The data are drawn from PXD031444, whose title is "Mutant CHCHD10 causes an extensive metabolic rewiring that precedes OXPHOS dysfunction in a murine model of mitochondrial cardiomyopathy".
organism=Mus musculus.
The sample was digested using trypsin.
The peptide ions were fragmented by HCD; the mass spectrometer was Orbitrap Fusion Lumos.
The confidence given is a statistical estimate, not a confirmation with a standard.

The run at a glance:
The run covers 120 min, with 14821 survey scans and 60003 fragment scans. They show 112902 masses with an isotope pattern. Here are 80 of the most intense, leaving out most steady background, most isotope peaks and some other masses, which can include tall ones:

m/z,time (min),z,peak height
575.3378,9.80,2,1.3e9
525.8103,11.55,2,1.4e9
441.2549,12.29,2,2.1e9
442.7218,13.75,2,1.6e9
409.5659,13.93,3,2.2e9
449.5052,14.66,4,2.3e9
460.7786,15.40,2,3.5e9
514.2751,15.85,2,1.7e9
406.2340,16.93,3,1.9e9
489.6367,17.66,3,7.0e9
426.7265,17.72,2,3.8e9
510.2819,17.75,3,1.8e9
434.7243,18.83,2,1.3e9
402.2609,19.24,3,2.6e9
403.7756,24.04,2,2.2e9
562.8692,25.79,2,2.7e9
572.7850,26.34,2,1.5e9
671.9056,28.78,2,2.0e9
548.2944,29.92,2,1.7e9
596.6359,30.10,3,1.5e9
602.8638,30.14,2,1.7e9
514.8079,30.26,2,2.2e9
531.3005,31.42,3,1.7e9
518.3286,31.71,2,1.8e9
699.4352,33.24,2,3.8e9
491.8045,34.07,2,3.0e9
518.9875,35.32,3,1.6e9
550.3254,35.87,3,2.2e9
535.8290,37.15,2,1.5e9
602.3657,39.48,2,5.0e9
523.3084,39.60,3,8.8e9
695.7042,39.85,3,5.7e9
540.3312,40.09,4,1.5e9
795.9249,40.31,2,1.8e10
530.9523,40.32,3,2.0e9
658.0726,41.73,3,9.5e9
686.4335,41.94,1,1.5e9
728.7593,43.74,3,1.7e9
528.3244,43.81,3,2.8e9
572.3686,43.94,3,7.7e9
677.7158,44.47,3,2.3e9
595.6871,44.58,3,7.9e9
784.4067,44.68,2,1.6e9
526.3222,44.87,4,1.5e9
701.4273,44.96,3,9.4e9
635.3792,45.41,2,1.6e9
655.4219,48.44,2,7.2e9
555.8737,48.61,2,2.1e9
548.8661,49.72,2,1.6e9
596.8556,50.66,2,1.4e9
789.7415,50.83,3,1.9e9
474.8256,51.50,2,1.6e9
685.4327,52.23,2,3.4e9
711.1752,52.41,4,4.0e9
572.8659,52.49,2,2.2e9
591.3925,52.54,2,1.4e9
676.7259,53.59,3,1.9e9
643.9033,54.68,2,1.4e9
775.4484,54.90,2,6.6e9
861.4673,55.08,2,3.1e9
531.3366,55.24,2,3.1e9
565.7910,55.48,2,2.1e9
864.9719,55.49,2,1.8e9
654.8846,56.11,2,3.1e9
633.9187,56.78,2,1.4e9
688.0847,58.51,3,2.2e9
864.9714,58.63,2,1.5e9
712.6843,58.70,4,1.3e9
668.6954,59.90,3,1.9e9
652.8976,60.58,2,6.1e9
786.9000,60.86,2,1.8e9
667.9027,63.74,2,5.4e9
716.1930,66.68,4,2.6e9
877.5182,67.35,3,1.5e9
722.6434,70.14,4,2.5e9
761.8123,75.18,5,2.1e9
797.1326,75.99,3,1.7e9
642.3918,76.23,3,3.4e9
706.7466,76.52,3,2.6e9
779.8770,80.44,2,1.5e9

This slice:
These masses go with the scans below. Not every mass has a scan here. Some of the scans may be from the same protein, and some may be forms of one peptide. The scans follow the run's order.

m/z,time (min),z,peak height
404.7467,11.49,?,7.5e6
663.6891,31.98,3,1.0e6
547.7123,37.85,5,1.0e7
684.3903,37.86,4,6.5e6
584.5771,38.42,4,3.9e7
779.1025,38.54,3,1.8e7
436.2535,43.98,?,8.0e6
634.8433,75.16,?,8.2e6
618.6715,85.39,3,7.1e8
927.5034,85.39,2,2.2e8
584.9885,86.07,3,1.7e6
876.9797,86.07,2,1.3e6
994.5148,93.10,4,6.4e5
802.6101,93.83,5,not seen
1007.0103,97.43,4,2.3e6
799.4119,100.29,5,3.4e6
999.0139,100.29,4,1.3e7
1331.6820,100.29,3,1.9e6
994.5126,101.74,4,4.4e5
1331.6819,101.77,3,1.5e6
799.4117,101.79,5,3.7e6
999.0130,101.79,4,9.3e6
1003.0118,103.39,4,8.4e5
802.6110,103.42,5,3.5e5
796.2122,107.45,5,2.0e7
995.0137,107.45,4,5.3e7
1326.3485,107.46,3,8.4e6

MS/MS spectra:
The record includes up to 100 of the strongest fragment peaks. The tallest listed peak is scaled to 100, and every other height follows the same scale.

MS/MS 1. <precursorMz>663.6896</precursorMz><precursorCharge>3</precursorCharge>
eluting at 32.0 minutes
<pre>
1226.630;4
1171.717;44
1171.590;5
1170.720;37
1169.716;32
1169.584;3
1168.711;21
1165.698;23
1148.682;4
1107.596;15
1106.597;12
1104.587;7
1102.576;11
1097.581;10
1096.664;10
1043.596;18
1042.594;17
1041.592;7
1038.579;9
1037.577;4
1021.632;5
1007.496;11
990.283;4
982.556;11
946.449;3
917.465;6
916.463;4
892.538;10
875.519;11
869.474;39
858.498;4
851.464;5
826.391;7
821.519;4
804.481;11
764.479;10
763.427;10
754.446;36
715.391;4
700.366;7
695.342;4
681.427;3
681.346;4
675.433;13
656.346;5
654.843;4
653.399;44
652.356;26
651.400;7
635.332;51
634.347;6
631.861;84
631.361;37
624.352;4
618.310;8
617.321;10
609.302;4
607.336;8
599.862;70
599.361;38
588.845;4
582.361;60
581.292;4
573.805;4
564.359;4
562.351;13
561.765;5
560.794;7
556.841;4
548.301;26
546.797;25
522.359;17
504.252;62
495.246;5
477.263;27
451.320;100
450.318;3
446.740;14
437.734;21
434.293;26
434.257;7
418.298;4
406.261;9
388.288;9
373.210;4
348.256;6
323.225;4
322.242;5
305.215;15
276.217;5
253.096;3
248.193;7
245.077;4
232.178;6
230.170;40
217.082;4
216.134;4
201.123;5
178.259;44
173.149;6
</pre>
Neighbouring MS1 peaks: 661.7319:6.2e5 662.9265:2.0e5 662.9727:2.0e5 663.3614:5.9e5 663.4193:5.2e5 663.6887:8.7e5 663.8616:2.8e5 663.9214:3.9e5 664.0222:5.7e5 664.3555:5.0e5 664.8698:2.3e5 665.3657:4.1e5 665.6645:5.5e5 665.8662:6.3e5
Candidate sequences:
1) GDASK[TMTpro]EDIDTAMK[TMTpro]	99%
Source protein: Hydroxyacyl-coenzyme A dehydrogenase, mitochondrial (Hadh, Q61425)
Peak labels:
305.215 → tag ion
373.210 → b5-H2O++
434.293 → y1-NH3+
437.734 → b6-H2O++
446.740 → b6++
451.320 → y1+
495.246 → b7-H2O++
504.252 → b7++
560.794 → b8++
582.361 → y2+
609.302 → b9-H2O++
618.310 → b9++
653.399 → y3+
695.342 → b11-H2O++
754.446 → y4+
763.427 → b5+
851.464 → y5-H2O+
869.474 → y5+
982.556 → y6+
1007.496 → b7+
1097.581 → y7+
1102.576 → b8-H2O+
1226.630 → y8+

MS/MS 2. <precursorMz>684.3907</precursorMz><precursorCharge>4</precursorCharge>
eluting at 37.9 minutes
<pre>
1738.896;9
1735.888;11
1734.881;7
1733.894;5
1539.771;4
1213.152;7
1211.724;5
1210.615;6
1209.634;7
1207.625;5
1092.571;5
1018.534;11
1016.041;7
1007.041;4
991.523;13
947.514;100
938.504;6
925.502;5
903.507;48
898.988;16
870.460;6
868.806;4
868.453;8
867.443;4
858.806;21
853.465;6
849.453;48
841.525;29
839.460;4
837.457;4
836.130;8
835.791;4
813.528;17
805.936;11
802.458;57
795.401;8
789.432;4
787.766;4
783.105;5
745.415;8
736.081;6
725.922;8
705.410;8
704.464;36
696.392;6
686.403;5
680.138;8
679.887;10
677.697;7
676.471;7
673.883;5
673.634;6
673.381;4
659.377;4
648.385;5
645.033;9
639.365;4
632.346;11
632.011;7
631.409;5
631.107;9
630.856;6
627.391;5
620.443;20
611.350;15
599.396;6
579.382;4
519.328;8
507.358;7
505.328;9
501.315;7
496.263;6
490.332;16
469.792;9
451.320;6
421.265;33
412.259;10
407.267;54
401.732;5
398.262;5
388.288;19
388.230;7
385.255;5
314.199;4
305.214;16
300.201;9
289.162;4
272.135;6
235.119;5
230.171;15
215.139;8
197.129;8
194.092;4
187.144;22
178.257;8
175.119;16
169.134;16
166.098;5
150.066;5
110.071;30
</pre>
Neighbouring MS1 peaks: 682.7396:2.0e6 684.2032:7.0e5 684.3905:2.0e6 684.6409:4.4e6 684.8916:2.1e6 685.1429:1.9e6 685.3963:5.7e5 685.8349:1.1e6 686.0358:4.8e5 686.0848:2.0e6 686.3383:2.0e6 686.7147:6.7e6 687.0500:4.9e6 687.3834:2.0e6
Candidate sequences:
1) TLGK[TMTpro]HPVSC[Carbamidomethyl]K[TMTpro]DTPGFIVNR	99%
Source protein: Hydroxyacyl-coenzyme A dehydrogenase, mitochondrial (Hadh, Q61425)
Peak labels:
110.071 → immonium H
175.119 → y1+
187.144 → a2+
197.129 → b2-H2O+
215.139 → b2+
235.119 → HP internal
272.135 → y2-NH3+
289.162 → y2+
305.214 → tag ion
388.230 → y3+
401.732 → y7++
412.259 → b5-H2O++
421.265 → b5++
469.792 → b6++
490.332 → GK[TMTpro] internal
501.315 → y4+
519.328 → b7++
611.350 → b11+++
627.391 → GK[TMTpro]H internal
630.856 → y17++++
631.107 → y17++++ isotope
632.011 → y14+++
632.346 → y14+++ isotope
645.033 → b12+++
648.385 → y5+
676.471 → a4+
677.697 → y15+++
679.887 → p-H2O++++
680.138 → p-NH3++++
696.392 → b14+++
704.464 → b4+
705.410 → y6+
725.922 → y10++
745.415 → b15+++
783.105 → b16+++
795.401 → SC[Carbamidomethyl]K[TMTpro]D internal
802.458 → y7+
805.936 → y11++
813.528 → a5+
841.525 → b5+
849.453 → y12++
898.988 → y13++
903.507 → y8+
938.504 → y14-H2O++
947.514 → y14++
991.523 → PVSC[Carbamidomethyl]K[TMTpro]D internal
1016.041 → y15++
1018.534 → y9+

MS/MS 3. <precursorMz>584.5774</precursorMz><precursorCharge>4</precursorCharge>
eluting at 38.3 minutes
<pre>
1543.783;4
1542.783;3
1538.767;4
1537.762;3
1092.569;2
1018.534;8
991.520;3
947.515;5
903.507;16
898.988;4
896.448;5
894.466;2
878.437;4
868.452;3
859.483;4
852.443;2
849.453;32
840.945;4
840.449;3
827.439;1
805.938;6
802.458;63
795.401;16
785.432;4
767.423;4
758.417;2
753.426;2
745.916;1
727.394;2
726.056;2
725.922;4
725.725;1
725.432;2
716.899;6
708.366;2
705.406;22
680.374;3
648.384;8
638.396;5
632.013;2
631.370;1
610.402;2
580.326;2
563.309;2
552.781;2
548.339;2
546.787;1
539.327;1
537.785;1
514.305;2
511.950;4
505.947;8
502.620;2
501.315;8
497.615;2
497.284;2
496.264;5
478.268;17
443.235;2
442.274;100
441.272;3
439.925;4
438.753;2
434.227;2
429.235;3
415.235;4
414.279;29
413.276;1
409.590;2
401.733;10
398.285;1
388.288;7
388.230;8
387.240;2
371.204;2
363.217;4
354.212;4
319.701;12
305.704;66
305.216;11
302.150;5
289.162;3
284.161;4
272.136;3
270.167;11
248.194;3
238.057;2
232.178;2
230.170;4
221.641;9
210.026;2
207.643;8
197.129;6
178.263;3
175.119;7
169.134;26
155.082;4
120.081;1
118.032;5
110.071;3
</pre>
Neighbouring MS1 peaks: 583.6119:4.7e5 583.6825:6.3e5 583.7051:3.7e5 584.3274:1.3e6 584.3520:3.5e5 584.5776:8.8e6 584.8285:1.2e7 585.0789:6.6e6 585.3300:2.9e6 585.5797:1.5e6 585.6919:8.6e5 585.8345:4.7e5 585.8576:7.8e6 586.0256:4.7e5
Against scan 2, the neutral mass is about 399.25 Da lighter. Shared peaks include that scan's y8+, y9+, y10++, y11++, y12++, y13++, y14++ and y14+++. Shifted by that mass, divided by the ion's charge: scan 2's b5+ to 442.274 (b1+ here), b5++ to 221.641 (b1++ here), b6++ to 270.167 (b2++ here), b7++ to 319.701 (b3++ here), b11+++ to 478.268 (b7+++ here).
Candidate sequences:
1) [TMTpro]-HPVSC[Carbamidomethyl]K[TMTpro]DTPGFIVNR	99%
Source protein: Hydroxyacyl-coenzyme A dehydrogenase, mitochondrial (Hadh, Q61425)
Peak labels:
110.071 → immonium H
120.081 → immonium F
155.082 → PG internal
169.134 → PV-CO internal
175.119 → y1+
197.129 → PV internal
221.641 → b1++
270.167 → b2++
272.136 → y2-NH3+
284.161 → PVS internal
289.162 → y2+
302.150 → PGF internal
305.216 → tag ion
319.701 → b3++
354.212 → b4-H2O++
363.217 → b4++
371.204 → y3-NH3+
388.230 → y3+
401.733 → y7++
414.279 → a1+
415.235 → PGFI internal
434.227 → b5-H2O++
439.925 → b6+++
442.274 → b1+
443.235 → b5++
478.268 → b7+++
501.315 → y4+
511.950 → b8+++
514.305 → PGFIV internal
539.327 → b2+
548.339 → K[TMTpro]D internal
563.309 → b10+++
580.326 → p-NH3++++
610.402 → a3+
632.013 → y14+++
638.396 → b3+
648.384 → y5+
680.374 → SC[Carbamidomethyl]K[TMTpro] internal
705.406 → y6+
708.366 → C[Carbamidomethyl]K[TMTpro]D internal
716.899 → b7++
725.432 → b4+
725.922 → y10++
758.417 → b8-H2O++
767.423 → b8++
785.432 → y7-NH3+
795.401 → SC[Carbamidomethyl]K[TMTpro]D internal
802.458 → y7+
805.938 → y11++
840.449 → y12-H2O++
840.945 → y12-NH3++
849.453 → y12++
898.988 → y13++
903.507 → y8+
947.515 → y14++
991.520 → PVSC[Carbamidomethyl]K[TMTpro]D internal
1018.534 → y9+

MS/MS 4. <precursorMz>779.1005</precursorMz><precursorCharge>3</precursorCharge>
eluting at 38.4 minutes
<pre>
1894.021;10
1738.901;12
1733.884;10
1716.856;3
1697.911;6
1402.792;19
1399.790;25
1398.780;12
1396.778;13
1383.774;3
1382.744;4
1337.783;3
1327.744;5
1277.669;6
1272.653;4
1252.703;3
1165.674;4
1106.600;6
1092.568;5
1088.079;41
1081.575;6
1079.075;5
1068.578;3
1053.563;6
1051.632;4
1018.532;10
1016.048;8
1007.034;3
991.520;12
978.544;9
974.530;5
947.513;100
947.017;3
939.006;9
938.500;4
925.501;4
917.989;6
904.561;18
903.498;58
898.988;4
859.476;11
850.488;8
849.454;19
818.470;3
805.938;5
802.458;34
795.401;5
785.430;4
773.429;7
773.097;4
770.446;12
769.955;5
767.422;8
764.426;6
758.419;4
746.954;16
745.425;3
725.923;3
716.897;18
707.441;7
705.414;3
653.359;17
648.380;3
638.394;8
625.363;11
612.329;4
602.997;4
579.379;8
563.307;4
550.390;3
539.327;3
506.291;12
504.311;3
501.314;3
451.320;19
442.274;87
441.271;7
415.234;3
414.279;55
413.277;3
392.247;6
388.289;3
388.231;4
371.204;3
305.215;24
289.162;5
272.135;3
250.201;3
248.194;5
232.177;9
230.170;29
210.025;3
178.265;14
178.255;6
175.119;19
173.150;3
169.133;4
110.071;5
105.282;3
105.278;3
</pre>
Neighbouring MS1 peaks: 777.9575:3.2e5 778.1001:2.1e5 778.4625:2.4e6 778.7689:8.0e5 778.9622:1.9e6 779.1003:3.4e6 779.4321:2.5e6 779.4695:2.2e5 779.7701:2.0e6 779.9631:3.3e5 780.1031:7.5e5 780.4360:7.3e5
Same neutral mass as scan 3, at another charge and at about the same time. Recurring here: scan 3's y7+, y8+, y9+, y10++, y11++, y12++, y13++ and y14++.
Candidate sequences:
1) [TMTpro]-HPVSC[Carbamidomethyl]K[TMTpro]DTPGFIVNR	99%
Source protein: Hydroxyacyl-coenzyme A dehydrogenase, mitochondrial (Hadh, Q61425)
Peak labels:
110.071 → immonium H
175.119 → y1+
272.135 → y2-NH3+
289.162 → y2+
305.215 → tag ion
371.204 → y3-NH3+
388.231 → y3+
414.279 → a1+
415.234 → PGFI internal
442.274 → b1+
501.314 → y4+
539.327 → b2+
638.394 → b3+
648.380 → y5+
716.897 → b7++
725.923 → y10++
758.419 → b8-H2O++
767.422 → b8++
773.097 → p-H2O+++
773.429 → p-NH3+++
785.430 → y7-NH3+
795.401 → SC[Carbamidomethyl]K[TMTpro]D internal
802.458 → y7+
805.938 → y11++
849.454 → y12++
898.988 → y13++
903.498 → y8+
917.989 → b11++
938.500 → y14-H2O++
939.006 → y14-NH3++
947.513 → y14++
974.530 → b12++
991.520 → PVSC[Carbamidomethyl]K[TMTpro]D internal
1018.532 → y9+
1697.911 → y12+
1894.021 → y14+

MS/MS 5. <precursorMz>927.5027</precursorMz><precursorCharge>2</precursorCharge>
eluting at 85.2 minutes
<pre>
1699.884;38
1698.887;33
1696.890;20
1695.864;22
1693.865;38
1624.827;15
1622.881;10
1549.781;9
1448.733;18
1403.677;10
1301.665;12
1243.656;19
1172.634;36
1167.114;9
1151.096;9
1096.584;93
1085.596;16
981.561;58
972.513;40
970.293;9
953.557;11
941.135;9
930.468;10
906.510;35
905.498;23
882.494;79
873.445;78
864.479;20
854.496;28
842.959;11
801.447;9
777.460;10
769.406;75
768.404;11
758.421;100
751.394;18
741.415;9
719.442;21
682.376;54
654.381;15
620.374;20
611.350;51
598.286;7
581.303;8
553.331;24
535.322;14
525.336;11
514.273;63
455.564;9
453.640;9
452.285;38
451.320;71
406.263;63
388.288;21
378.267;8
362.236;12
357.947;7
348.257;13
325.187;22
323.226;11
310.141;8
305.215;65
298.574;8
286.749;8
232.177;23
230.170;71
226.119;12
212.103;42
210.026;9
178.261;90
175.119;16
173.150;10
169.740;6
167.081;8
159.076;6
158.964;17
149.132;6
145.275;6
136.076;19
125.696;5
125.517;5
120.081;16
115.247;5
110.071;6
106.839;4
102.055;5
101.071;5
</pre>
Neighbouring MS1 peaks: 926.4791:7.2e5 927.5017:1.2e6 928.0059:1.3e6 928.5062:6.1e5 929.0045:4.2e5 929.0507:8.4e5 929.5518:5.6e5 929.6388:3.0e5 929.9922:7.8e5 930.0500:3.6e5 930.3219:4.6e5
Candidate sequences:
1) [TMTpro]-TFESLVDFC[Carbamidomethyl]K[TMTpro]	99%
Source protein: Hydroxyacyl-coenzyme A dehydrogenase, mitochondrial (Hadh, Q61425)
Peak labels:
102.055 → immonium E
120.081 → immonium F
305.215 → tag ion
378.267 → a1+
406.263 → b1+
451.320 → y1+
525.336 → a2+
535.322 → b2-H2O+
553.331 → b2+
611.350 → y2+
654.381 → a3+
682.376 → b3+
741.415 → a4+
751.394 → b4-H2O+
758.421 → y3+
769.406 → b4+
854.496 → a5+
864.479 → b5-H2O+
873.445 → y4+
882.494 → b5+
953.557 → a6+
972.513 → y5+
981.561 → b6+
1085.596 → y6+
1096.584 → b7+
1172.634 → y7+
1243.656 → b8+
1301.665 → y8+
1403.677 → b9+
1448.733 → y9+

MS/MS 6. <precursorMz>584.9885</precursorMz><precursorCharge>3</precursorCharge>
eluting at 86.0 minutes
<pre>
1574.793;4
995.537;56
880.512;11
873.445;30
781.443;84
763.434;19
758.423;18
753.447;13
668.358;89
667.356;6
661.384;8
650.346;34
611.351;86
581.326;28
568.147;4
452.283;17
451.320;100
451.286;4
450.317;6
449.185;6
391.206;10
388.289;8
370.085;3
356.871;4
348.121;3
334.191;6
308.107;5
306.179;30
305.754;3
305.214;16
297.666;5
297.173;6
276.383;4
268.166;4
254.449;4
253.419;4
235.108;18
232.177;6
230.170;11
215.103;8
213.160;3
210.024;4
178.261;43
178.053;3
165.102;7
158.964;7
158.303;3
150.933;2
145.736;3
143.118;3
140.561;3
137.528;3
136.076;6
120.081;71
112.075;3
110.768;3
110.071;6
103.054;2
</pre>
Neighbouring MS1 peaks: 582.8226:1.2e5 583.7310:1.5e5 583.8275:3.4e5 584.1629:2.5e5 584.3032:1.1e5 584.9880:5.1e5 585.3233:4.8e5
Relative to scan 5, this peptide measures about 101.05 Da lighter. Recurring here: that scan's y1+, y2+, y3+ and y4+. Moved by the same mass: scan 5's b2+ to 452.283 (b1+ here), b3+ to 581.326 (b2+ here), b4+ to 668.358 (b3+ here), b5+ to 781.443 (b4+ here), b6+ to 880.512 (b5+ here).
Candidate sequences:
1) [TMTpro]-FESLVDFC[Carbamidomethyl]K[TMTpro]	99%
Source protein: Hydroxyacyl-coenzyme A dehydrogenase, mitochondrial (Hadh, Q61425)
Peak labels:
120.081 → immonium F
213.160 → LV internal
215.103 → VD internal
297.666 → y2-NH3++
305.214 → tag ion
306.179 → y2++
308.107 → FC[Carbamidomethyl] internal
451.320 → y1+
452.283 → b1+
581.326 → b2+
611.351 → y2+
650.346 → b3-H2O+
668.358 → b3+
753.447 → a4+
758.423 → y3+
763.434 → b4-H2O+
781.443 → b4+
873.445 → y4+
880.512 → b5+
995.537 → b6+

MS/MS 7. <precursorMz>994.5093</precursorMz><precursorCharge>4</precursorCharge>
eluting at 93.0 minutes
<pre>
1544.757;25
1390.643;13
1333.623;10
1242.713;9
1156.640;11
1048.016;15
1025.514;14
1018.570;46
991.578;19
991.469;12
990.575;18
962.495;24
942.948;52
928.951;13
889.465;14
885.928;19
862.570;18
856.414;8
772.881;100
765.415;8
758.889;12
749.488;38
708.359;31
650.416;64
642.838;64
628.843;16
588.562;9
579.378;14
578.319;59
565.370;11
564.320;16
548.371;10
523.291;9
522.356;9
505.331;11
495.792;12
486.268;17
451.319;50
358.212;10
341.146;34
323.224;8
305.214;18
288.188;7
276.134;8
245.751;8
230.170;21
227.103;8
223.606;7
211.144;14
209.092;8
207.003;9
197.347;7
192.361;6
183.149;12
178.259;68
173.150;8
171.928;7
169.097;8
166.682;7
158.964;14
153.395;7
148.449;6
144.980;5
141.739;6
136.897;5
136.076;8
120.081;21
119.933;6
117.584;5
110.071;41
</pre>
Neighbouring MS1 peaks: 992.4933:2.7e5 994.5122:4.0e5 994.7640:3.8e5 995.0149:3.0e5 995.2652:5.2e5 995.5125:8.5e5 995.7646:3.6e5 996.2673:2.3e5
Candidate sequences:
1) [TMTpro]-FILD[Dehydrated]GWHEMEPENPLFQPSPSM[Oxidation]NNLVAQK[TMTpro]	75%
2) [TMTpro]-FILD[Dehydrated]GWHEMEPENPLFQP[Oxidation]SPSMNNLVAQK[TMTpro]	5%
3) [TMTpro]-FILD[Dehydrated]GWHEMEPENPLFQPSP[Oxidation]SMNNLVAQK[TMTpro]	5%
The fragments leave the site open.
Source protein: Hydroxyacyl-coenzyme A dehydrogenase, mitochondrial (Hadh, Q61425)
Peak labels (first sequence):
110.071 → immonium H
120.081 → immonium F
183.149 → PL-CO internal
209.092 → EP-H2O internal
211.144 → PL internal
227.103 → EP internal
276.134 → FQ internal
305.214 → tag ion
341.146 → PEN internal
358.212 → PLF internal
451.319 → y1+
486.268 → PLFQ internal
565.370 → b2+
578.319 → b7++
579.378 → y2+
642.838 → b8++
650.416 → y3+
708.359 → b9++
749.488 → y4+
772.881 → b10++
862.570 → y5+
885.928 → b12++
942.948 → b13++
990.575 → a6+
991.469 → b14++
991.578 → a6+ isotope
1018.570 → b6+
1048.016 → b15++
1544.757 → b10+

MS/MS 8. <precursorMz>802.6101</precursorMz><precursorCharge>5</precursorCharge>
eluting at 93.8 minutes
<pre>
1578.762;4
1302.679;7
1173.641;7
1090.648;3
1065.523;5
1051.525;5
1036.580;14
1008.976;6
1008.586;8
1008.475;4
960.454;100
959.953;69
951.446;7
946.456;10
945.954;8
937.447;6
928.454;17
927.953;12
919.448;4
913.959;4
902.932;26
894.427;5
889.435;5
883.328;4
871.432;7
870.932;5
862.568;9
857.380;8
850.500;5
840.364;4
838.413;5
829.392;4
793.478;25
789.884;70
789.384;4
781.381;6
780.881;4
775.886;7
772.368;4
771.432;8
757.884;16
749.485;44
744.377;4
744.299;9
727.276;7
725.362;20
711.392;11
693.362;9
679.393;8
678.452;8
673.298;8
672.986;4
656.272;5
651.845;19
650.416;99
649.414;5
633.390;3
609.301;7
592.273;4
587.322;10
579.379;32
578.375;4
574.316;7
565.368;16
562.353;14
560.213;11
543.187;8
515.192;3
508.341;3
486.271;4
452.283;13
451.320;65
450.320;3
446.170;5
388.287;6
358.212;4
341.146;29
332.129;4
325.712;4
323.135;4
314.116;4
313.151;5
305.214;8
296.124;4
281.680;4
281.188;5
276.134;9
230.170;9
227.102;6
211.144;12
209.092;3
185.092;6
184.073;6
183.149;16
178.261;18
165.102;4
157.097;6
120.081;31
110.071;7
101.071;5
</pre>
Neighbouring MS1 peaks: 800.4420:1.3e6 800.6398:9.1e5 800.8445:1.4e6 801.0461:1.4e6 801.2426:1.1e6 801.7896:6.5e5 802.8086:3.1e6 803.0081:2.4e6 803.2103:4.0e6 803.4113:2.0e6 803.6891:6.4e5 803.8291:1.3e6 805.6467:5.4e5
Candidate sequences:
1) [TMTpro]-FILDGWHEM[Oxidation]EPENPLFQPSPSM[Oxidation]NNLVAQK[TMTpro]	99%
Source protein: Hydroxyacyl-coenzyme A dehydrogenase, mitochondrial (Hadh, Q61425)
Peak labels:
101.071 → immonium Q
110.071 → immonium H
120.081 → immonium F
157.097 → PS-CO internal
183.149 → PL-CO internal
185.092 → PS internal
209.092 → EP-H2O internal
211.144 → PL internal
227.102 → EP internal
276.134 → FQ internal
281.680 → y2-NH3++
305.214 → tag ion
313.151 → QPS internal
314.116 → PSM[Oxidation]-H2O internal
323.135 → PEN-H2O internal
325.712 → y3++
332.129 → PSM[Oxidation] internal
341.146 → PEN internal
358.212 → PLF internal
446.170 → PSM[Oxidation]N internal
451.320 → y1+
452.283 → b1+
486.271 → PLFQ internal
543.187 → HEM[Oxidation]E internal
560.213 → PSM[Oxidation]NN internal
562.353 → y2-NH3+
565.368 → b2+
579.379 → y2+
587.322 → b7++
633.390 → y3-NH3+
650.416 → y3+
651.845 → b8++
673.298 → PSM[Oxidation]NNL internal
678.452 → b3+
679.393 → y10-CH4SO++
711.392 → y10++
725.362 → b9++
749.485 → y4+
780.881 → b10-H2O++
781.381 → b10-H2O++ isotope
789.884 → b10++
793.478 → b4+
838.413 → b11++
850.500 → b5+
862.568 → y5+
902.932 → b12++
951.446 → b13-NH3++
959.953 → b13++
960.454 → b13++ isotope
1008.475 → b14++
1008.586 → a6+
1008.976 → b14++ isotope
1036.580 → b6+
1090.648 → y7+
1173.641 → b7+
1302.679 → b8+
1578.762 → b10+

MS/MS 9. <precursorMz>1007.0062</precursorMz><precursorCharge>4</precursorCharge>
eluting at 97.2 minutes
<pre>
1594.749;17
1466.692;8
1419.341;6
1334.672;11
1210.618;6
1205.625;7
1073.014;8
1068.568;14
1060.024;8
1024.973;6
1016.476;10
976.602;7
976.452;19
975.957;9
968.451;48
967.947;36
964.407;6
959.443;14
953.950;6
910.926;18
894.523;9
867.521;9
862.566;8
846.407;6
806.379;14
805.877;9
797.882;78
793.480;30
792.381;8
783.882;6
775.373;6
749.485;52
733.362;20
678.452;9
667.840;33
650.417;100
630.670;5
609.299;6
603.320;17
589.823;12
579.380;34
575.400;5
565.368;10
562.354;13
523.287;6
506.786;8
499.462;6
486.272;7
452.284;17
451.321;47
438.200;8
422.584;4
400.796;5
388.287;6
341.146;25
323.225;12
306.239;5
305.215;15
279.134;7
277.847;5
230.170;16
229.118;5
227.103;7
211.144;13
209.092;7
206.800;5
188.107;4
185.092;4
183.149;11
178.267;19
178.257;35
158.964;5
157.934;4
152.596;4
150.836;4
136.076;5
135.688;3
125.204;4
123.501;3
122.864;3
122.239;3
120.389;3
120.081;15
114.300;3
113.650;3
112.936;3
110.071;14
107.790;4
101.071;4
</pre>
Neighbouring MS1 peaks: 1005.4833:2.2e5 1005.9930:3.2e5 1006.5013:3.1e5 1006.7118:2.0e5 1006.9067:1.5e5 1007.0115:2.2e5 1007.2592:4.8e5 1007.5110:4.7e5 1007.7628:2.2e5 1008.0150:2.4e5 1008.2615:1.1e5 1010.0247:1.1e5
Compared with scan 8, this peptide measures about 15.98 Da heavier. Recurring here: that scan's b2+, b3+, b4+, y1+, y2+, y3+, y4+ and y5+. Shifted by that mass, divided by the ion's charge: that scan's b9++ to 733.362, b10+ to 1594.749, b10++ to 797.882, b11++ to 846.407, b12++ to 910.926.
Candidate sequences:
1) [TMTpro]-FILDGW[Dioxidation]HEMEPENPLFQPSPSM[Oxidation]NNLVAQK[TMTpro]	80%
Source protein: Hydroxyacyl-coenzyme A dehydrogenase, mitochondrial (Hadh, Q61425), if the peptide is right
Peak labels:
101.071 → immonium Q
110.071 → immonium H
120.081 → immonium F
183.149 → PL-CO internal
185.092 → PS internal
209.092 → EP-H2O internal
211.144 → PL internal
227.103 → EP internal
229.118 → LD internal
305.215 → tag ion
341.146 → PEN internal
438.200 → PENP internal
451.321 → y1+
452.284 → b1+
486.272 → PLFQ internal
562.354 → y2-NH3+
565.368 → b2+
579.380 → y2+
603.320 → b7++
650.417 → y3+
667.840 → b8++
678.452 → b3+
733.362 → b9++
749.485 → y4+
793.480 → b4+
797.882 → b10++
846.407 → b11++
862.566 → y5+
910.926 → b12++
959.443 → b13-NH3++
967.947 → b13++
968.451 → b13++ isotope
976.602 → y6+
1016.476 → b14++
1068.568 → b6+
1073.014 → b15++
1205.625 → b7+
1334.672 → b8+
1594.749 → b10+

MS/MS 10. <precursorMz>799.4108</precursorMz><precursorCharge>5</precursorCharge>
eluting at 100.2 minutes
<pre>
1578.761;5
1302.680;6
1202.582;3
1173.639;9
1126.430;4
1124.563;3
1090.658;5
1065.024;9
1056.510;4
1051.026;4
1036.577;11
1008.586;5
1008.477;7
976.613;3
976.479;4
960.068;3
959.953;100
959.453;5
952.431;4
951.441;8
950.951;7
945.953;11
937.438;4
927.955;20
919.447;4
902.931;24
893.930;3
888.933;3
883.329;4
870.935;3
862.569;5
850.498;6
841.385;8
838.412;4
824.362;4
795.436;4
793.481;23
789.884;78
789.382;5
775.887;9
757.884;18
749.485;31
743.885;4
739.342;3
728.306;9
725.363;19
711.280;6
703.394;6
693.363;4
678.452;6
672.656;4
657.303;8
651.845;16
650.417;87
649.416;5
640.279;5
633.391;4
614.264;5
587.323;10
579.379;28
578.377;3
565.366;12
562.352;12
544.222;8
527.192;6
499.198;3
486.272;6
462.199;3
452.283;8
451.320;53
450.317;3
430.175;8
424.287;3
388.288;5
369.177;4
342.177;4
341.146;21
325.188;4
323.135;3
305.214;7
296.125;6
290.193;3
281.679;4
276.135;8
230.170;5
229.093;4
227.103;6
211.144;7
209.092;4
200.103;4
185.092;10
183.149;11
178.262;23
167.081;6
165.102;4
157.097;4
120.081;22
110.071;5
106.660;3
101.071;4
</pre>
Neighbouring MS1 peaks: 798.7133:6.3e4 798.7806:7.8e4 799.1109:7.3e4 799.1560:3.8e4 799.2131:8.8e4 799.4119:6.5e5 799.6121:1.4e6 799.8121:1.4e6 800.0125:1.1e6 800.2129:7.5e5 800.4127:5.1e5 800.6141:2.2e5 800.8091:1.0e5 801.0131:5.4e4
Relative to scan 8, this peptide measures about 16.00 Da lighter. Shared peaks include that scan's b13++, b14++, y1+, y2+, y3+, y4+, y5+ and y7+. Shifted by that mass, divided by the ion's charge: that scan's y10++ to 703.394.
Candidate sequences:
1) [TMTpro]-FILDGWHEM[Oxidation]EPENPLFQPSPSMNNLVAQK[TMTpro]	99%
Source protein: Hydroxyacyl-coenzyme A dehydrogenase, mitochondrial (Hadh, Q61425)
Peak labels:
101.071 → immonium Q
110.071 → immonium H
120.081 → immonium F
157.097 → PS-CO internal
167.081 → PS-H2O internal
183.149 → PL-CO internal
185.092 → PS internal
200.103 → AQ internal
209.092 → EP-H2O internal
211.144 → PL internal
227.103 → EP internal
229.093 → NN internal
276.135 → FQ internal
281.679 → y2-NH3++
290.193 → y2++
305.214 → tag ion
323.135 → PEN-H2O internal
325.188 → NPL internal
341.146 → PEN internal
342.177 → NNL internal
369.177 → PSPS internal
424.287 → a1+
430.175 → PSMN internal
451.320 → y1+
452.283 → b1+
486.272 → PLFQ internal
544.222 → PSMNN internal
562.352 → y2-NH3+
565.366 → b2+
579.379 → y2+
587.323 → b7++
614.264 → PSPSMN internal
633.391 → y3-NH3+
650.417 → y3+
651.845 → b8++
657.303 → PSMNNL internal
678.452 → b3+
703.394 → y10++
725.363 → b9++
749.485 → y4+
789.884 → b10++
793.481 → b4+
795.436 → y12++
838.412 → b11++
850.498 → b5+
862.569 → y5+
893.930 → b12-H2O++
902.931 → b12++
950.951 → b13-H2O++
951.441 → b13-NH3++
959.953 → b13++
976.613 → y6+
1008.477 → b14++
1008.586 → a6+
1036.577 → b6+
1056.510 → b15-NH3++
1065.024 → b15++
1090.658 → y7+
1173.639 → b7+
1202.582 → b17++
1302.680 → b8+
1578.761 → b10+

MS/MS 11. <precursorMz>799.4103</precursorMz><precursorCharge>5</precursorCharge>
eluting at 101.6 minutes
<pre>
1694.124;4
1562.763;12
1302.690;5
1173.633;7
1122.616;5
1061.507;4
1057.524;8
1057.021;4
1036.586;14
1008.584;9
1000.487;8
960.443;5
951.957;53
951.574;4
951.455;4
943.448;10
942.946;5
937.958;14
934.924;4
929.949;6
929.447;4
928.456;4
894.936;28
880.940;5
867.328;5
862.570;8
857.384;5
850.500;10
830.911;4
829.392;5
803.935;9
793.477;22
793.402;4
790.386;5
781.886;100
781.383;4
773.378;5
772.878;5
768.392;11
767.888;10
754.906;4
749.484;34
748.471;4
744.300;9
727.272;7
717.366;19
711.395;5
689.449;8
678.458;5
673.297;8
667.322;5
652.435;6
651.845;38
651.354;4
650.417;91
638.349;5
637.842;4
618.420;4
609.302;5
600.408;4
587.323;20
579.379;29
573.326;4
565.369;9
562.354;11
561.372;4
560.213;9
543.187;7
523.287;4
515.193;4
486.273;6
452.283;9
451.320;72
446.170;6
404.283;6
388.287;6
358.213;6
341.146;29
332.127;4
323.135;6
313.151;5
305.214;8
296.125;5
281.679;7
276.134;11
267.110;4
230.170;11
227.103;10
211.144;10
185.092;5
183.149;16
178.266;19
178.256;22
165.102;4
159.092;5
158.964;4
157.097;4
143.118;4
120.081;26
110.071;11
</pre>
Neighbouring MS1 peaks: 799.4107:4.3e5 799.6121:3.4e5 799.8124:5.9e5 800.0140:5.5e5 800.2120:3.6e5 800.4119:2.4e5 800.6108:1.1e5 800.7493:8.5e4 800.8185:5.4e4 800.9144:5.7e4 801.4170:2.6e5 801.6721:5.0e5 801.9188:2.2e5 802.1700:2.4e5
The same precursor as scan 10. A modification may sit on another residue here, which would move the fragments between the two sites. Shared peaks include scan 10's b7++, b8+, b8++, y1+, y2+, y3+, y4+ and y5+.
Candidate sequences:
1) [TMTpro]-FILDGWHEMEPENPLFQPSPSM[Oxidation]NNLVAQK[TMTpro]	99%
Source protein: Hydroxyacyl-coenzyme A dehydrogenase, mitochondrial (Hadh, Q61425)
Peak labels:
110.071 → immonium H
120.081 → immonium F
157.097 → PS-CO internal
159.092 → immonium W
183.149 → PL-CO internal
185.092 → PS internal
211.144 → PL internal
227.103 → EP internal
267.110 → HE internal
276.134 → FQ internal
281.679 → y2-NH3++
305.214 → tag ion
313.151 → QPS internal
323.135 → PEN-H2O internal
332.127 → PSM[Oxidation] internal
341.146 → PEN internal
358.213 → PLF internal
446.170 → PSM[Oxidation]N internal
451.320 → y1+
452.283 → b1+
486.273 → PLFQ internal
560.213 → PSM[Oxidation]NN internal
561.372 → y2-H2O+
562.354 → y2-NH3+
565.369 → b2+
579.379 → y2+
587.323 → b7++
650.417 → y3+
651.845 → b8++
673.297 → PSM[Oxidation]NNL internal
678.458 → b3+
711.395 → y10++
717.366 → b9++
749.484 → y4+
754.906 → y11++
772.878 → b10-H2O++
773.378 → b10-H2O++ isotope
781.886 → b10++
793.477 → b4+
850.500 → b5+
862.570 → y5+
894.936 → b12++
942.946 → b13-H2O++
943.448 → b13-NH3++
951.957 → b13++
1000.487 → b14++
1008.584 → a6+
1036.586 → b6+
1057.021 → b15++
1057.524 → b15++ isotope
1173.633 → b7+
1302.690 → b8+
1562.763 → b10+

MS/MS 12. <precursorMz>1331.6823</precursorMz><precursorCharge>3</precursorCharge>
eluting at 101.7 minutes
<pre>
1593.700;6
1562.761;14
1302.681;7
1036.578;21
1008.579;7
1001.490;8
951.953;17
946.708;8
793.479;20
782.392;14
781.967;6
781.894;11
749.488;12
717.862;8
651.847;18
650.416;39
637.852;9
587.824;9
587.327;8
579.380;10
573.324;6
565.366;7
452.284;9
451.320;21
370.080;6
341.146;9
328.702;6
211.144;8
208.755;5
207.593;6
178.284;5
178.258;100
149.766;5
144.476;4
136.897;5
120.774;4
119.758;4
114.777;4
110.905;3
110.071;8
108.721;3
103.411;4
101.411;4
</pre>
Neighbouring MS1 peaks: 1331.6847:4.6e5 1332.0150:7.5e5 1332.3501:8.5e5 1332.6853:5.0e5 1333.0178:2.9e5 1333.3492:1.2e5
The same neutral mass as scan 10, in a different charge state, but 2 min later. A modification may sit on another residue here, which would move the fragments between the two sites. Shared peaks include that scan's b6+, b7++, b8+, b8++, y1+, y2+, y3+ and y4+.
Candidate sequences:
1) [TMTpro]-FILDGWHEMEPENPLFQPSPSM[Oxidation]NNLVAQK[TMTpro]	90%
Source protein: Hydroxyacyl-coenzyme A dehydrogenase, mitochondrial (Hadh, Q61425)
Peak labels:
110.071 → immonium H
211.144 → PL internal
341.146 → PEN internal
451.320 → y1+
452.284 → b1+
565.366 → b2+
579.380 → y2+
587.327 → b7++
587.824 → b7++ isotope
650.416 → y3+
651.847 → b8++
749.488 → y4+
781.894 → b10++
782.392 → b10++ isotope
793.479 → b4+
951.953 → b13++
1008.579 → a6+
1036.578 → b6+
1302.681 → b8+
1562.761 → b10+

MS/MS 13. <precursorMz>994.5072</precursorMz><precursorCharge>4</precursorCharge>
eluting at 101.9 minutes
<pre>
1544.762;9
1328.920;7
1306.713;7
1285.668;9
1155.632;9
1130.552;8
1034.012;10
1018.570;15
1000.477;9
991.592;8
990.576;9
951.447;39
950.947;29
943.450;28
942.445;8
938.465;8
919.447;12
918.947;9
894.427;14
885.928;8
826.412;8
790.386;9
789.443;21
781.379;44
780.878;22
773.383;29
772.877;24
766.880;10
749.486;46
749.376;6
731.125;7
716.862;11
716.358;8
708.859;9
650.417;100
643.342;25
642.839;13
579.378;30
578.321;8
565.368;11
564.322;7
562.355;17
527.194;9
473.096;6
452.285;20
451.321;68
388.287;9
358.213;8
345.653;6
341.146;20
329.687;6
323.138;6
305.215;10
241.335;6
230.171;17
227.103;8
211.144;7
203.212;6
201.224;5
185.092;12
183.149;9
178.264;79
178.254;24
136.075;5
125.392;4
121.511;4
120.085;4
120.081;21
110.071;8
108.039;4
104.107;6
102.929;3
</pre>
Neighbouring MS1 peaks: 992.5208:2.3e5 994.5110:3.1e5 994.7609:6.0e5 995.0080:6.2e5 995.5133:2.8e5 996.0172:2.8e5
Candidate sequences:
1) [TMTpro]-FILD[Dehydrated]GWHEM[Oxidation]EPENPLFQPSPSMNNLVAQK[TMTpro]	25%
2) [TMTpro]-FILD[Dehydrated]GWHEMEPENPLFQPSPSM[Oxidation]NNLVAQK[TMTpro]	10%
The fragments leave the site open.
Source protein: Hydroxyacyl-coenzyme A dehydrogenase, mitochondrial (Hadh, Q61425), if the peptide is right
Peak labels (first sequence):
110.071 → immonium H
120.081 → immonium F
305.215 → tag ion
323.138 → PEN-H2O internal
341.146 → PEN internal
358.213 → PLF internal
451.321 → y1+
452.285 → b1+
562.355 → y2-NH3+
565.368 → b2+
578.321 → b7++
579.378 → y2+
642.839 → b8++
650.417 → y3+
716.358 → b9++
716.862 → b9++ isotope
749.486 → y4+
780.878 → b10++
950.947 → b13++
951.447 → b13++ isotope
990.576 → a6+
1018.570 → b6+
1155.632 → b7+

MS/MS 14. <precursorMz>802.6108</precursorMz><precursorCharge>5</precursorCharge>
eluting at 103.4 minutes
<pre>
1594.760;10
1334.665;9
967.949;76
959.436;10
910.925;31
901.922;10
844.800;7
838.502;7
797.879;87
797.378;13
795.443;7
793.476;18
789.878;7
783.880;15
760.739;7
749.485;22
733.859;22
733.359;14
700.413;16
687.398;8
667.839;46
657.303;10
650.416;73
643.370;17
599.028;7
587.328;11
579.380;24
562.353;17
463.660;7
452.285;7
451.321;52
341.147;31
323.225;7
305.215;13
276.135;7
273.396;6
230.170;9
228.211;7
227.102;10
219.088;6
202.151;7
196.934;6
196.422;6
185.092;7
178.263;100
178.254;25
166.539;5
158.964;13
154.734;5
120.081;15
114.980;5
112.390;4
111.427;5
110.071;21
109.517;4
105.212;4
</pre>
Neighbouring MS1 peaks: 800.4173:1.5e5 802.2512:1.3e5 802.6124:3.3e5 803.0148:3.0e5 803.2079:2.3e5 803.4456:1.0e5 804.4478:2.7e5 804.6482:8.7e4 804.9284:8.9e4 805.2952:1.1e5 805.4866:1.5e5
Same precursor as scan 8, but 10 min later. A modification may sit on another residue here, which would move the fragments between the two sites. Recurring here: scan 8's b1+, b4+, y1+, y2+, y3+ and y4+.
Candidate sequences:
1) [TMTpro]-FILDGW[Oxidation]HEM[Oxidation]EPENPLFQPSPSMNNLVAQK[TMTpro]	55%
2) [TMTpro]-FILDGWH[Oxidation]EM[Oxidation]EPENPLFQPSPSMNNLVAQK[TMTpro]	15%
3) [TMTpro]-FILDGW[Oxidation]H[Oxidation]EMEPENPLFQPSPSMNNLVAQK[TMTpro]	15%
The fragments leave the site open.
Source protein: Hydroxyacyl-coenzyme A dehydrogenase, mitochondrial (Hadh, Q61425)
Peak labels (first sequence):
110.071 → immonium H
120.081 → immonium F
185.092 → PS internal
227.102 → EP internal
276.135 → FQ internal
305.215 → tag ion
341.147 → PEN internal
451.321 → y1+
452.285 → b1+
562.353 → y2-NH3+
579.380 → y2+
650.416 → y3+
657.303 → PSMNNL internal
733.359 → b9++
733.859 → b9++ isotope
749.485 → y4+
793.476 → b4+
795.443 → y12++
797.879 → b10++
901.922 → b12-H2O++
910.925 → b12++
959.436 → b13-NH3++
967.949 → b13++
1594.760 → b10+

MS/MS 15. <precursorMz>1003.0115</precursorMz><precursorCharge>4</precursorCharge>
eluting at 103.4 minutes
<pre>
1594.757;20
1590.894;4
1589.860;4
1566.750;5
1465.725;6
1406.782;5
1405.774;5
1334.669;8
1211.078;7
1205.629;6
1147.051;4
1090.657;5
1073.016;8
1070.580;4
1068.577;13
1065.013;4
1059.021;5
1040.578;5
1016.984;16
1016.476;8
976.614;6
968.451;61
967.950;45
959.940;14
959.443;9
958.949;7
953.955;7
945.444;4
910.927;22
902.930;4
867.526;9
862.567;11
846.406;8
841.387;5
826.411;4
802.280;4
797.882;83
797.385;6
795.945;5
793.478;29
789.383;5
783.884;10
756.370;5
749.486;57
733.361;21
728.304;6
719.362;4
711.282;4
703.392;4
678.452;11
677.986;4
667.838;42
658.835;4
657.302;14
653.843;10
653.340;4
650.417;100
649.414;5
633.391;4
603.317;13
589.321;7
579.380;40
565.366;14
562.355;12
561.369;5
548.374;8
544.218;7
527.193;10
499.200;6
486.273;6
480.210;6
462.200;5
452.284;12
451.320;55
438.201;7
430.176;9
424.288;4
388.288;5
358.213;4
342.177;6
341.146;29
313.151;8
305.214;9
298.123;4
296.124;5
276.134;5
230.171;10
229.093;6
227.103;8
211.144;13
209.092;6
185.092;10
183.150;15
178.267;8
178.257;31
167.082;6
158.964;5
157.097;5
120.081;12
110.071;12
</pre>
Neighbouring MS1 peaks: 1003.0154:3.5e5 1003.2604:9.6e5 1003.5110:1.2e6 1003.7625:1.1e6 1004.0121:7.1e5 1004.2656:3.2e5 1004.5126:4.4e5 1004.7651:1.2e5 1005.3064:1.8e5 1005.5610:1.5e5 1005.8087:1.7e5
Same neutral mass as scan 8, in a different charge state, but 10 min later. A modification may sit on another residue here, which would move the fragments between the two sites. The peaks in common include that scan's b3+, b4+, y1+, y2+, y3+, y4+, y5+ and y7+.
Candidate sequences:
1) [TMTpro]-FILDGW[Oxidation]H[Oxidation]EMEPENPLFQPSPSMNNLVAQK[TMTpro]	98%
Source protein: Hydroxyacyl-coenzyme A dehydrogenase, mitochondrial (Hadh, Q61425)
Peak labels:
110.071 → immonium H
120.081 → immonium F
157.097 → PS-CO internal
167.082 → PS-H2O internal
183.150 → PL-CO internal
185.092 → PS internal
209.092 → EP-H2O internal
211.144 → PL internal
227.103 → EP internal
229.093 → NN internal
276.134 → FQ internal
305.214 → tag ion
313.151 → QPS internal
341.146 → PEN internal
342.177 → NNL internal
358.213 → PLF internal
424.288 → a1+
430.176 → PSMN internal
438.201 → PENP internal
451.320 → y1+
452.284 → b1+
486.273 → PLFQ internal
544.218 → PSMNN internal
561.369 → y2-H2O+
562.355 → y2-NH3+
565.366 → b2+
579.380 → y2+
603.317 → b7++
633.391 → y3-NH3+
650.417 → y3+
657.302 → PSMNNL internal
658.835 → b8-H2O++
667.838 → b8++
678.452 → b3+
703.392 → y10++
733.361 → b9++
749.486 → y4+
793.478 → b4+
797.882 → b10++
846.406 → b11++
862.567 → y5+
910.927 → b12++
958.949 → b13-H2O++
959.443 → b13-NH3++
959.940 → b13-NH3++ isotope
967.950 → b13++
968.451 → b13++ isotope
976.614 → y6+
1016.476 → b14++
1016.984 → b14++ isotope
1073.016 → b15++
1090.657 → y7+
1205.629 → b7+
1334.669 → b8+
1405.774 → y10+
1406.782 → y10+ isotope
1465.725 → b9+
1566.750 → a10+
1589.860 → y12+
1594.757 → b10+

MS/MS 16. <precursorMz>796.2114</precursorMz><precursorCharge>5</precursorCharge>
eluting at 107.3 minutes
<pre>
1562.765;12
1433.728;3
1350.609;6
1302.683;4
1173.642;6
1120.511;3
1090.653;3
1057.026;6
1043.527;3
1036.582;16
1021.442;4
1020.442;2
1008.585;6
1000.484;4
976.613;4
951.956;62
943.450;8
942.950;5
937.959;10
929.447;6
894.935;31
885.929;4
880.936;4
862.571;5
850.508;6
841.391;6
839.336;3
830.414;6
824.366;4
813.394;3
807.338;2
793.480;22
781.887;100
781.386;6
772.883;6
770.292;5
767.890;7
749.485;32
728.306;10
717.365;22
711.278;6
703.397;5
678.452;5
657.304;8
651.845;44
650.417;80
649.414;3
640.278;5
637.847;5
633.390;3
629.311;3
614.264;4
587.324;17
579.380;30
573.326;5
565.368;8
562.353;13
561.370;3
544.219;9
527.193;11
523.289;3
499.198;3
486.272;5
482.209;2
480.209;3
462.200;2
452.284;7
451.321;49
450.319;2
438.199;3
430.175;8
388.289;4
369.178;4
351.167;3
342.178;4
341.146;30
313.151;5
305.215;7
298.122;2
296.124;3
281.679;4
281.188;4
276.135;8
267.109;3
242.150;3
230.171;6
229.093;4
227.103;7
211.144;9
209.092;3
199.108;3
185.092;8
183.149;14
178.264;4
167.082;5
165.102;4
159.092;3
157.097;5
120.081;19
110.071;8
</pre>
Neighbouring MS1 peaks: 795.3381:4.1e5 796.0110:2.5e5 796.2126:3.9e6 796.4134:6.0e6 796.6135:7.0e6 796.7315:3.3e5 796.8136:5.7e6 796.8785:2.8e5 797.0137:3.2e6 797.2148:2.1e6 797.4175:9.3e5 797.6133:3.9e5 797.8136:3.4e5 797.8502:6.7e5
Relative to scan 11, this peptide measures about 15.99 Da lighter. Recurring here: that scan's b13++, b14++, b15++, y1+, y2+, y3+, y4+ and y5+. Shifted by that mass, divided by the ion's charge: that scan's y10++ to 703.397.
Candidate sequences:
1) [TMTpro]-FILDGWHEMEPENPLFQPSPSMNNLVAQK[TMTpro]	99%
Source protein: Hydroxyacyl-coenzyme A dehydrogenase, mitochondrial (Hadh, Q61425)
Peak labels:
110.071 → immonium H
120.081 → immonium F
157.097 → PS-CO internal
159.092 → immonium W
167.082 → PS-H2O internal
183.149 → PL-CO internal
185.092 → PS internal
199.108 → EP-CO internal
209.092 → EP-H2O internal
211.144 → PL internal
227.103 → EP internal
229.093 → NN internal
267.109 → HE internal
276.135 → FQ internal
281.679 → y2-NH3++
305.215 → tag ion
313.151 → QPS internal
341.146 → PEN internal
342.178 → NNL internal
369.178 → PSPS internal
430.175 → PSMN internal
438.199 → PENP internal
451.321 → y1+
452.284 → b1+
486.272 → PLFQ internal
527.193 → HEME internal
544.219 → PSMNN internal
561.370 → y2-H2O+
562.353 → y2-NH3+
565.368 → b2+
579.380 → y2+
587.324 → b7++
614.264 → PSPSMN internal
633.390 → y3-NH3+
650.417 → y3+
651.845 → b8++
657.304 → PSMNNL internal
678.452 → b3+
703.397 → y10++
717.365 → b9++
749.485 → y4+
772.883 → b10-H2O++
781.887 → b10++
793.480 → b4+
830.414 → b11++
850.508 → b5+
862.571 → y5+
885.929 → b12-H2O++
894.935 → b12++
942.950 → b13-H2O++
943.450 → b13-NH3++
951.956 → b13++
976.613 → y6+
1000.484 → b14++
1008.585 → a6+
1036.582 → b6+
1057.026 → b15++
1090.653 → y7+
1173.642 → b7+
1302.683 → b8+
1433.728 → b9+
1562.765 → b10+

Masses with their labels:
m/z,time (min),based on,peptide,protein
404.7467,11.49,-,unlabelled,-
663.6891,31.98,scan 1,GDASK[TMTpro]EDIDTAMK[TMTpro],Hadh
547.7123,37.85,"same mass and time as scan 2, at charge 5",TLGK[TMTpro]HPVSC[Carbamidomethyl]K[TMTpro]DTPGFIVNR,Hadh
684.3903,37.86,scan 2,TLGK[TMTpro]HPVSC[Carbamidomethyl]K[TMTpro]DTPGFIVNR,Hadh
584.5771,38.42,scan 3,[TMTpro]-HPVSC[Carbamidomethyl]K[TMTpro]DTPGFIVNR,Hadh
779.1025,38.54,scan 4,[TMTpro]-HPVSC[Carbamidomethyl]K[TMTpro]DTPGFIVNR,Hadh
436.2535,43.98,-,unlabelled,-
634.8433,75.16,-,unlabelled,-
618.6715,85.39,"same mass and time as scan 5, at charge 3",[TMTpro]-TFESLVDFC[Carbamidomethyl]K[TMTpro],Hadh
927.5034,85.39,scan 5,[TMTpro]-TFESLVDFC[Carbamidomethyl]K[TMTpro],Hadh
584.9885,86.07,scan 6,[TMTpro]-FESLVDFC[Carbamidomethyl]K[TMTpro],Hadh
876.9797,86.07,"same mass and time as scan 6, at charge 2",[TMTpro]-FESLVDFC[Carbamidomethyl]K[TMTpro],Hadh
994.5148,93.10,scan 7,[TMTpro]-FILD[Dehydrated]GWHEMEPENPLFQPSPSM[Oxidation]NNLVAQK[TMTpro] (site uncertain),Hadh
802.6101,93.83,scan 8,[TMTpro]-FILDGWHEM[Oxidation]EPENPLFQPSPSM[Oxidation]NNLVAQK[TMTpro],Hadh
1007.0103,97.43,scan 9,[TMTpro]-FILDGW[Dioxidation]HEMEPENPLFQPSPSM[Oxidation]NNLVAQK[TMTpro] (uncertain),"Hadh, if the peptide is right"
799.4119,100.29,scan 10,[TMTpro]-FILDGWHEM[Oxidation]EPENPLFQPSPSMNNLVAQK[TMTpro],Hadh
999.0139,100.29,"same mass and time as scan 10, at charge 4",[TMTpro]-FILDGWHEM[Oxidation]EPENPLFQPSPSMNNLVAQK[TMTpro],Hadh
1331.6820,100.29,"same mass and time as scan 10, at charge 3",[TMTpro]-FILDGWHEM[Oxidation]EPENPLFQPSPSMNNLVAQK[TMTpro],Hadh
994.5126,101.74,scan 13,[TMTpro]-FILD[Dehydrated]GWHEM[Oxidation]EPENPLFQPSPSMNNLVAQK[TMTpro] (only a guess),"Hadh, if the peptide is right"
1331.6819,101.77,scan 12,[TMTpro]-FILDGWHEMEPENPLFQPSPSM[Oxidation]NNLVAQK[TMTpro],Hadh
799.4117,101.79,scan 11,[TMTpro]-FILDGWHEMEPENPLFQPSPSM[Oxidation]NNLVAQK[TMTpro],Hadh
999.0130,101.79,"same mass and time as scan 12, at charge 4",[TMTpro]-FILDGWHEMEPENPLFQPSPSM[Oxidation]NNLVAQK[TMTpro],Hadh
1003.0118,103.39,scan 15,[TMTpro]-FILDGW[Oxidation]H[Oxidation]EMEPENPLFQPSPSMNNLVAQK[TMTpro],Hadh
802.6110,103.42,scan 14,[TMTpro]-FILDGW[Oxidation]HEM[Oxidation]EPENPLFQPSPSMNNLVAQK[TMTpro] (site uncertain),Hadh
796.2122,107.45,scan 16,[TMTpro]-FILDGWHEMEPENPLFQPSPSMNNLVAQK[TMTpro],Hadh
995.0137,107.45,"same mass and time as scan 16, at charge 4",[TMTpro]-FILDGWHEMEPENPLFQPSPSMNNLVAQK[TMTpro],Hadh
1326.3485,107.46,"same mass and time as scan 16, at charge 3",[TMTpro]-FILDGWHEMEPENPLFQPSPSMNNLVAQK[TMTpro],Hadh

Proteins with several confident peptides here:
- Scans 1, 2, 3, 4, 5, 6, 7, 8, 10, 11, 12, 14, 15 and 16: 6 peptides of Hydroxyacyl-coenzyme A dehydrogenase, mitochondrial (Hadh, Q61425). These scans cover residues 193-221, 237-249 and 272-300 of its 314 residues. Scans 9 and 13 may belong here too.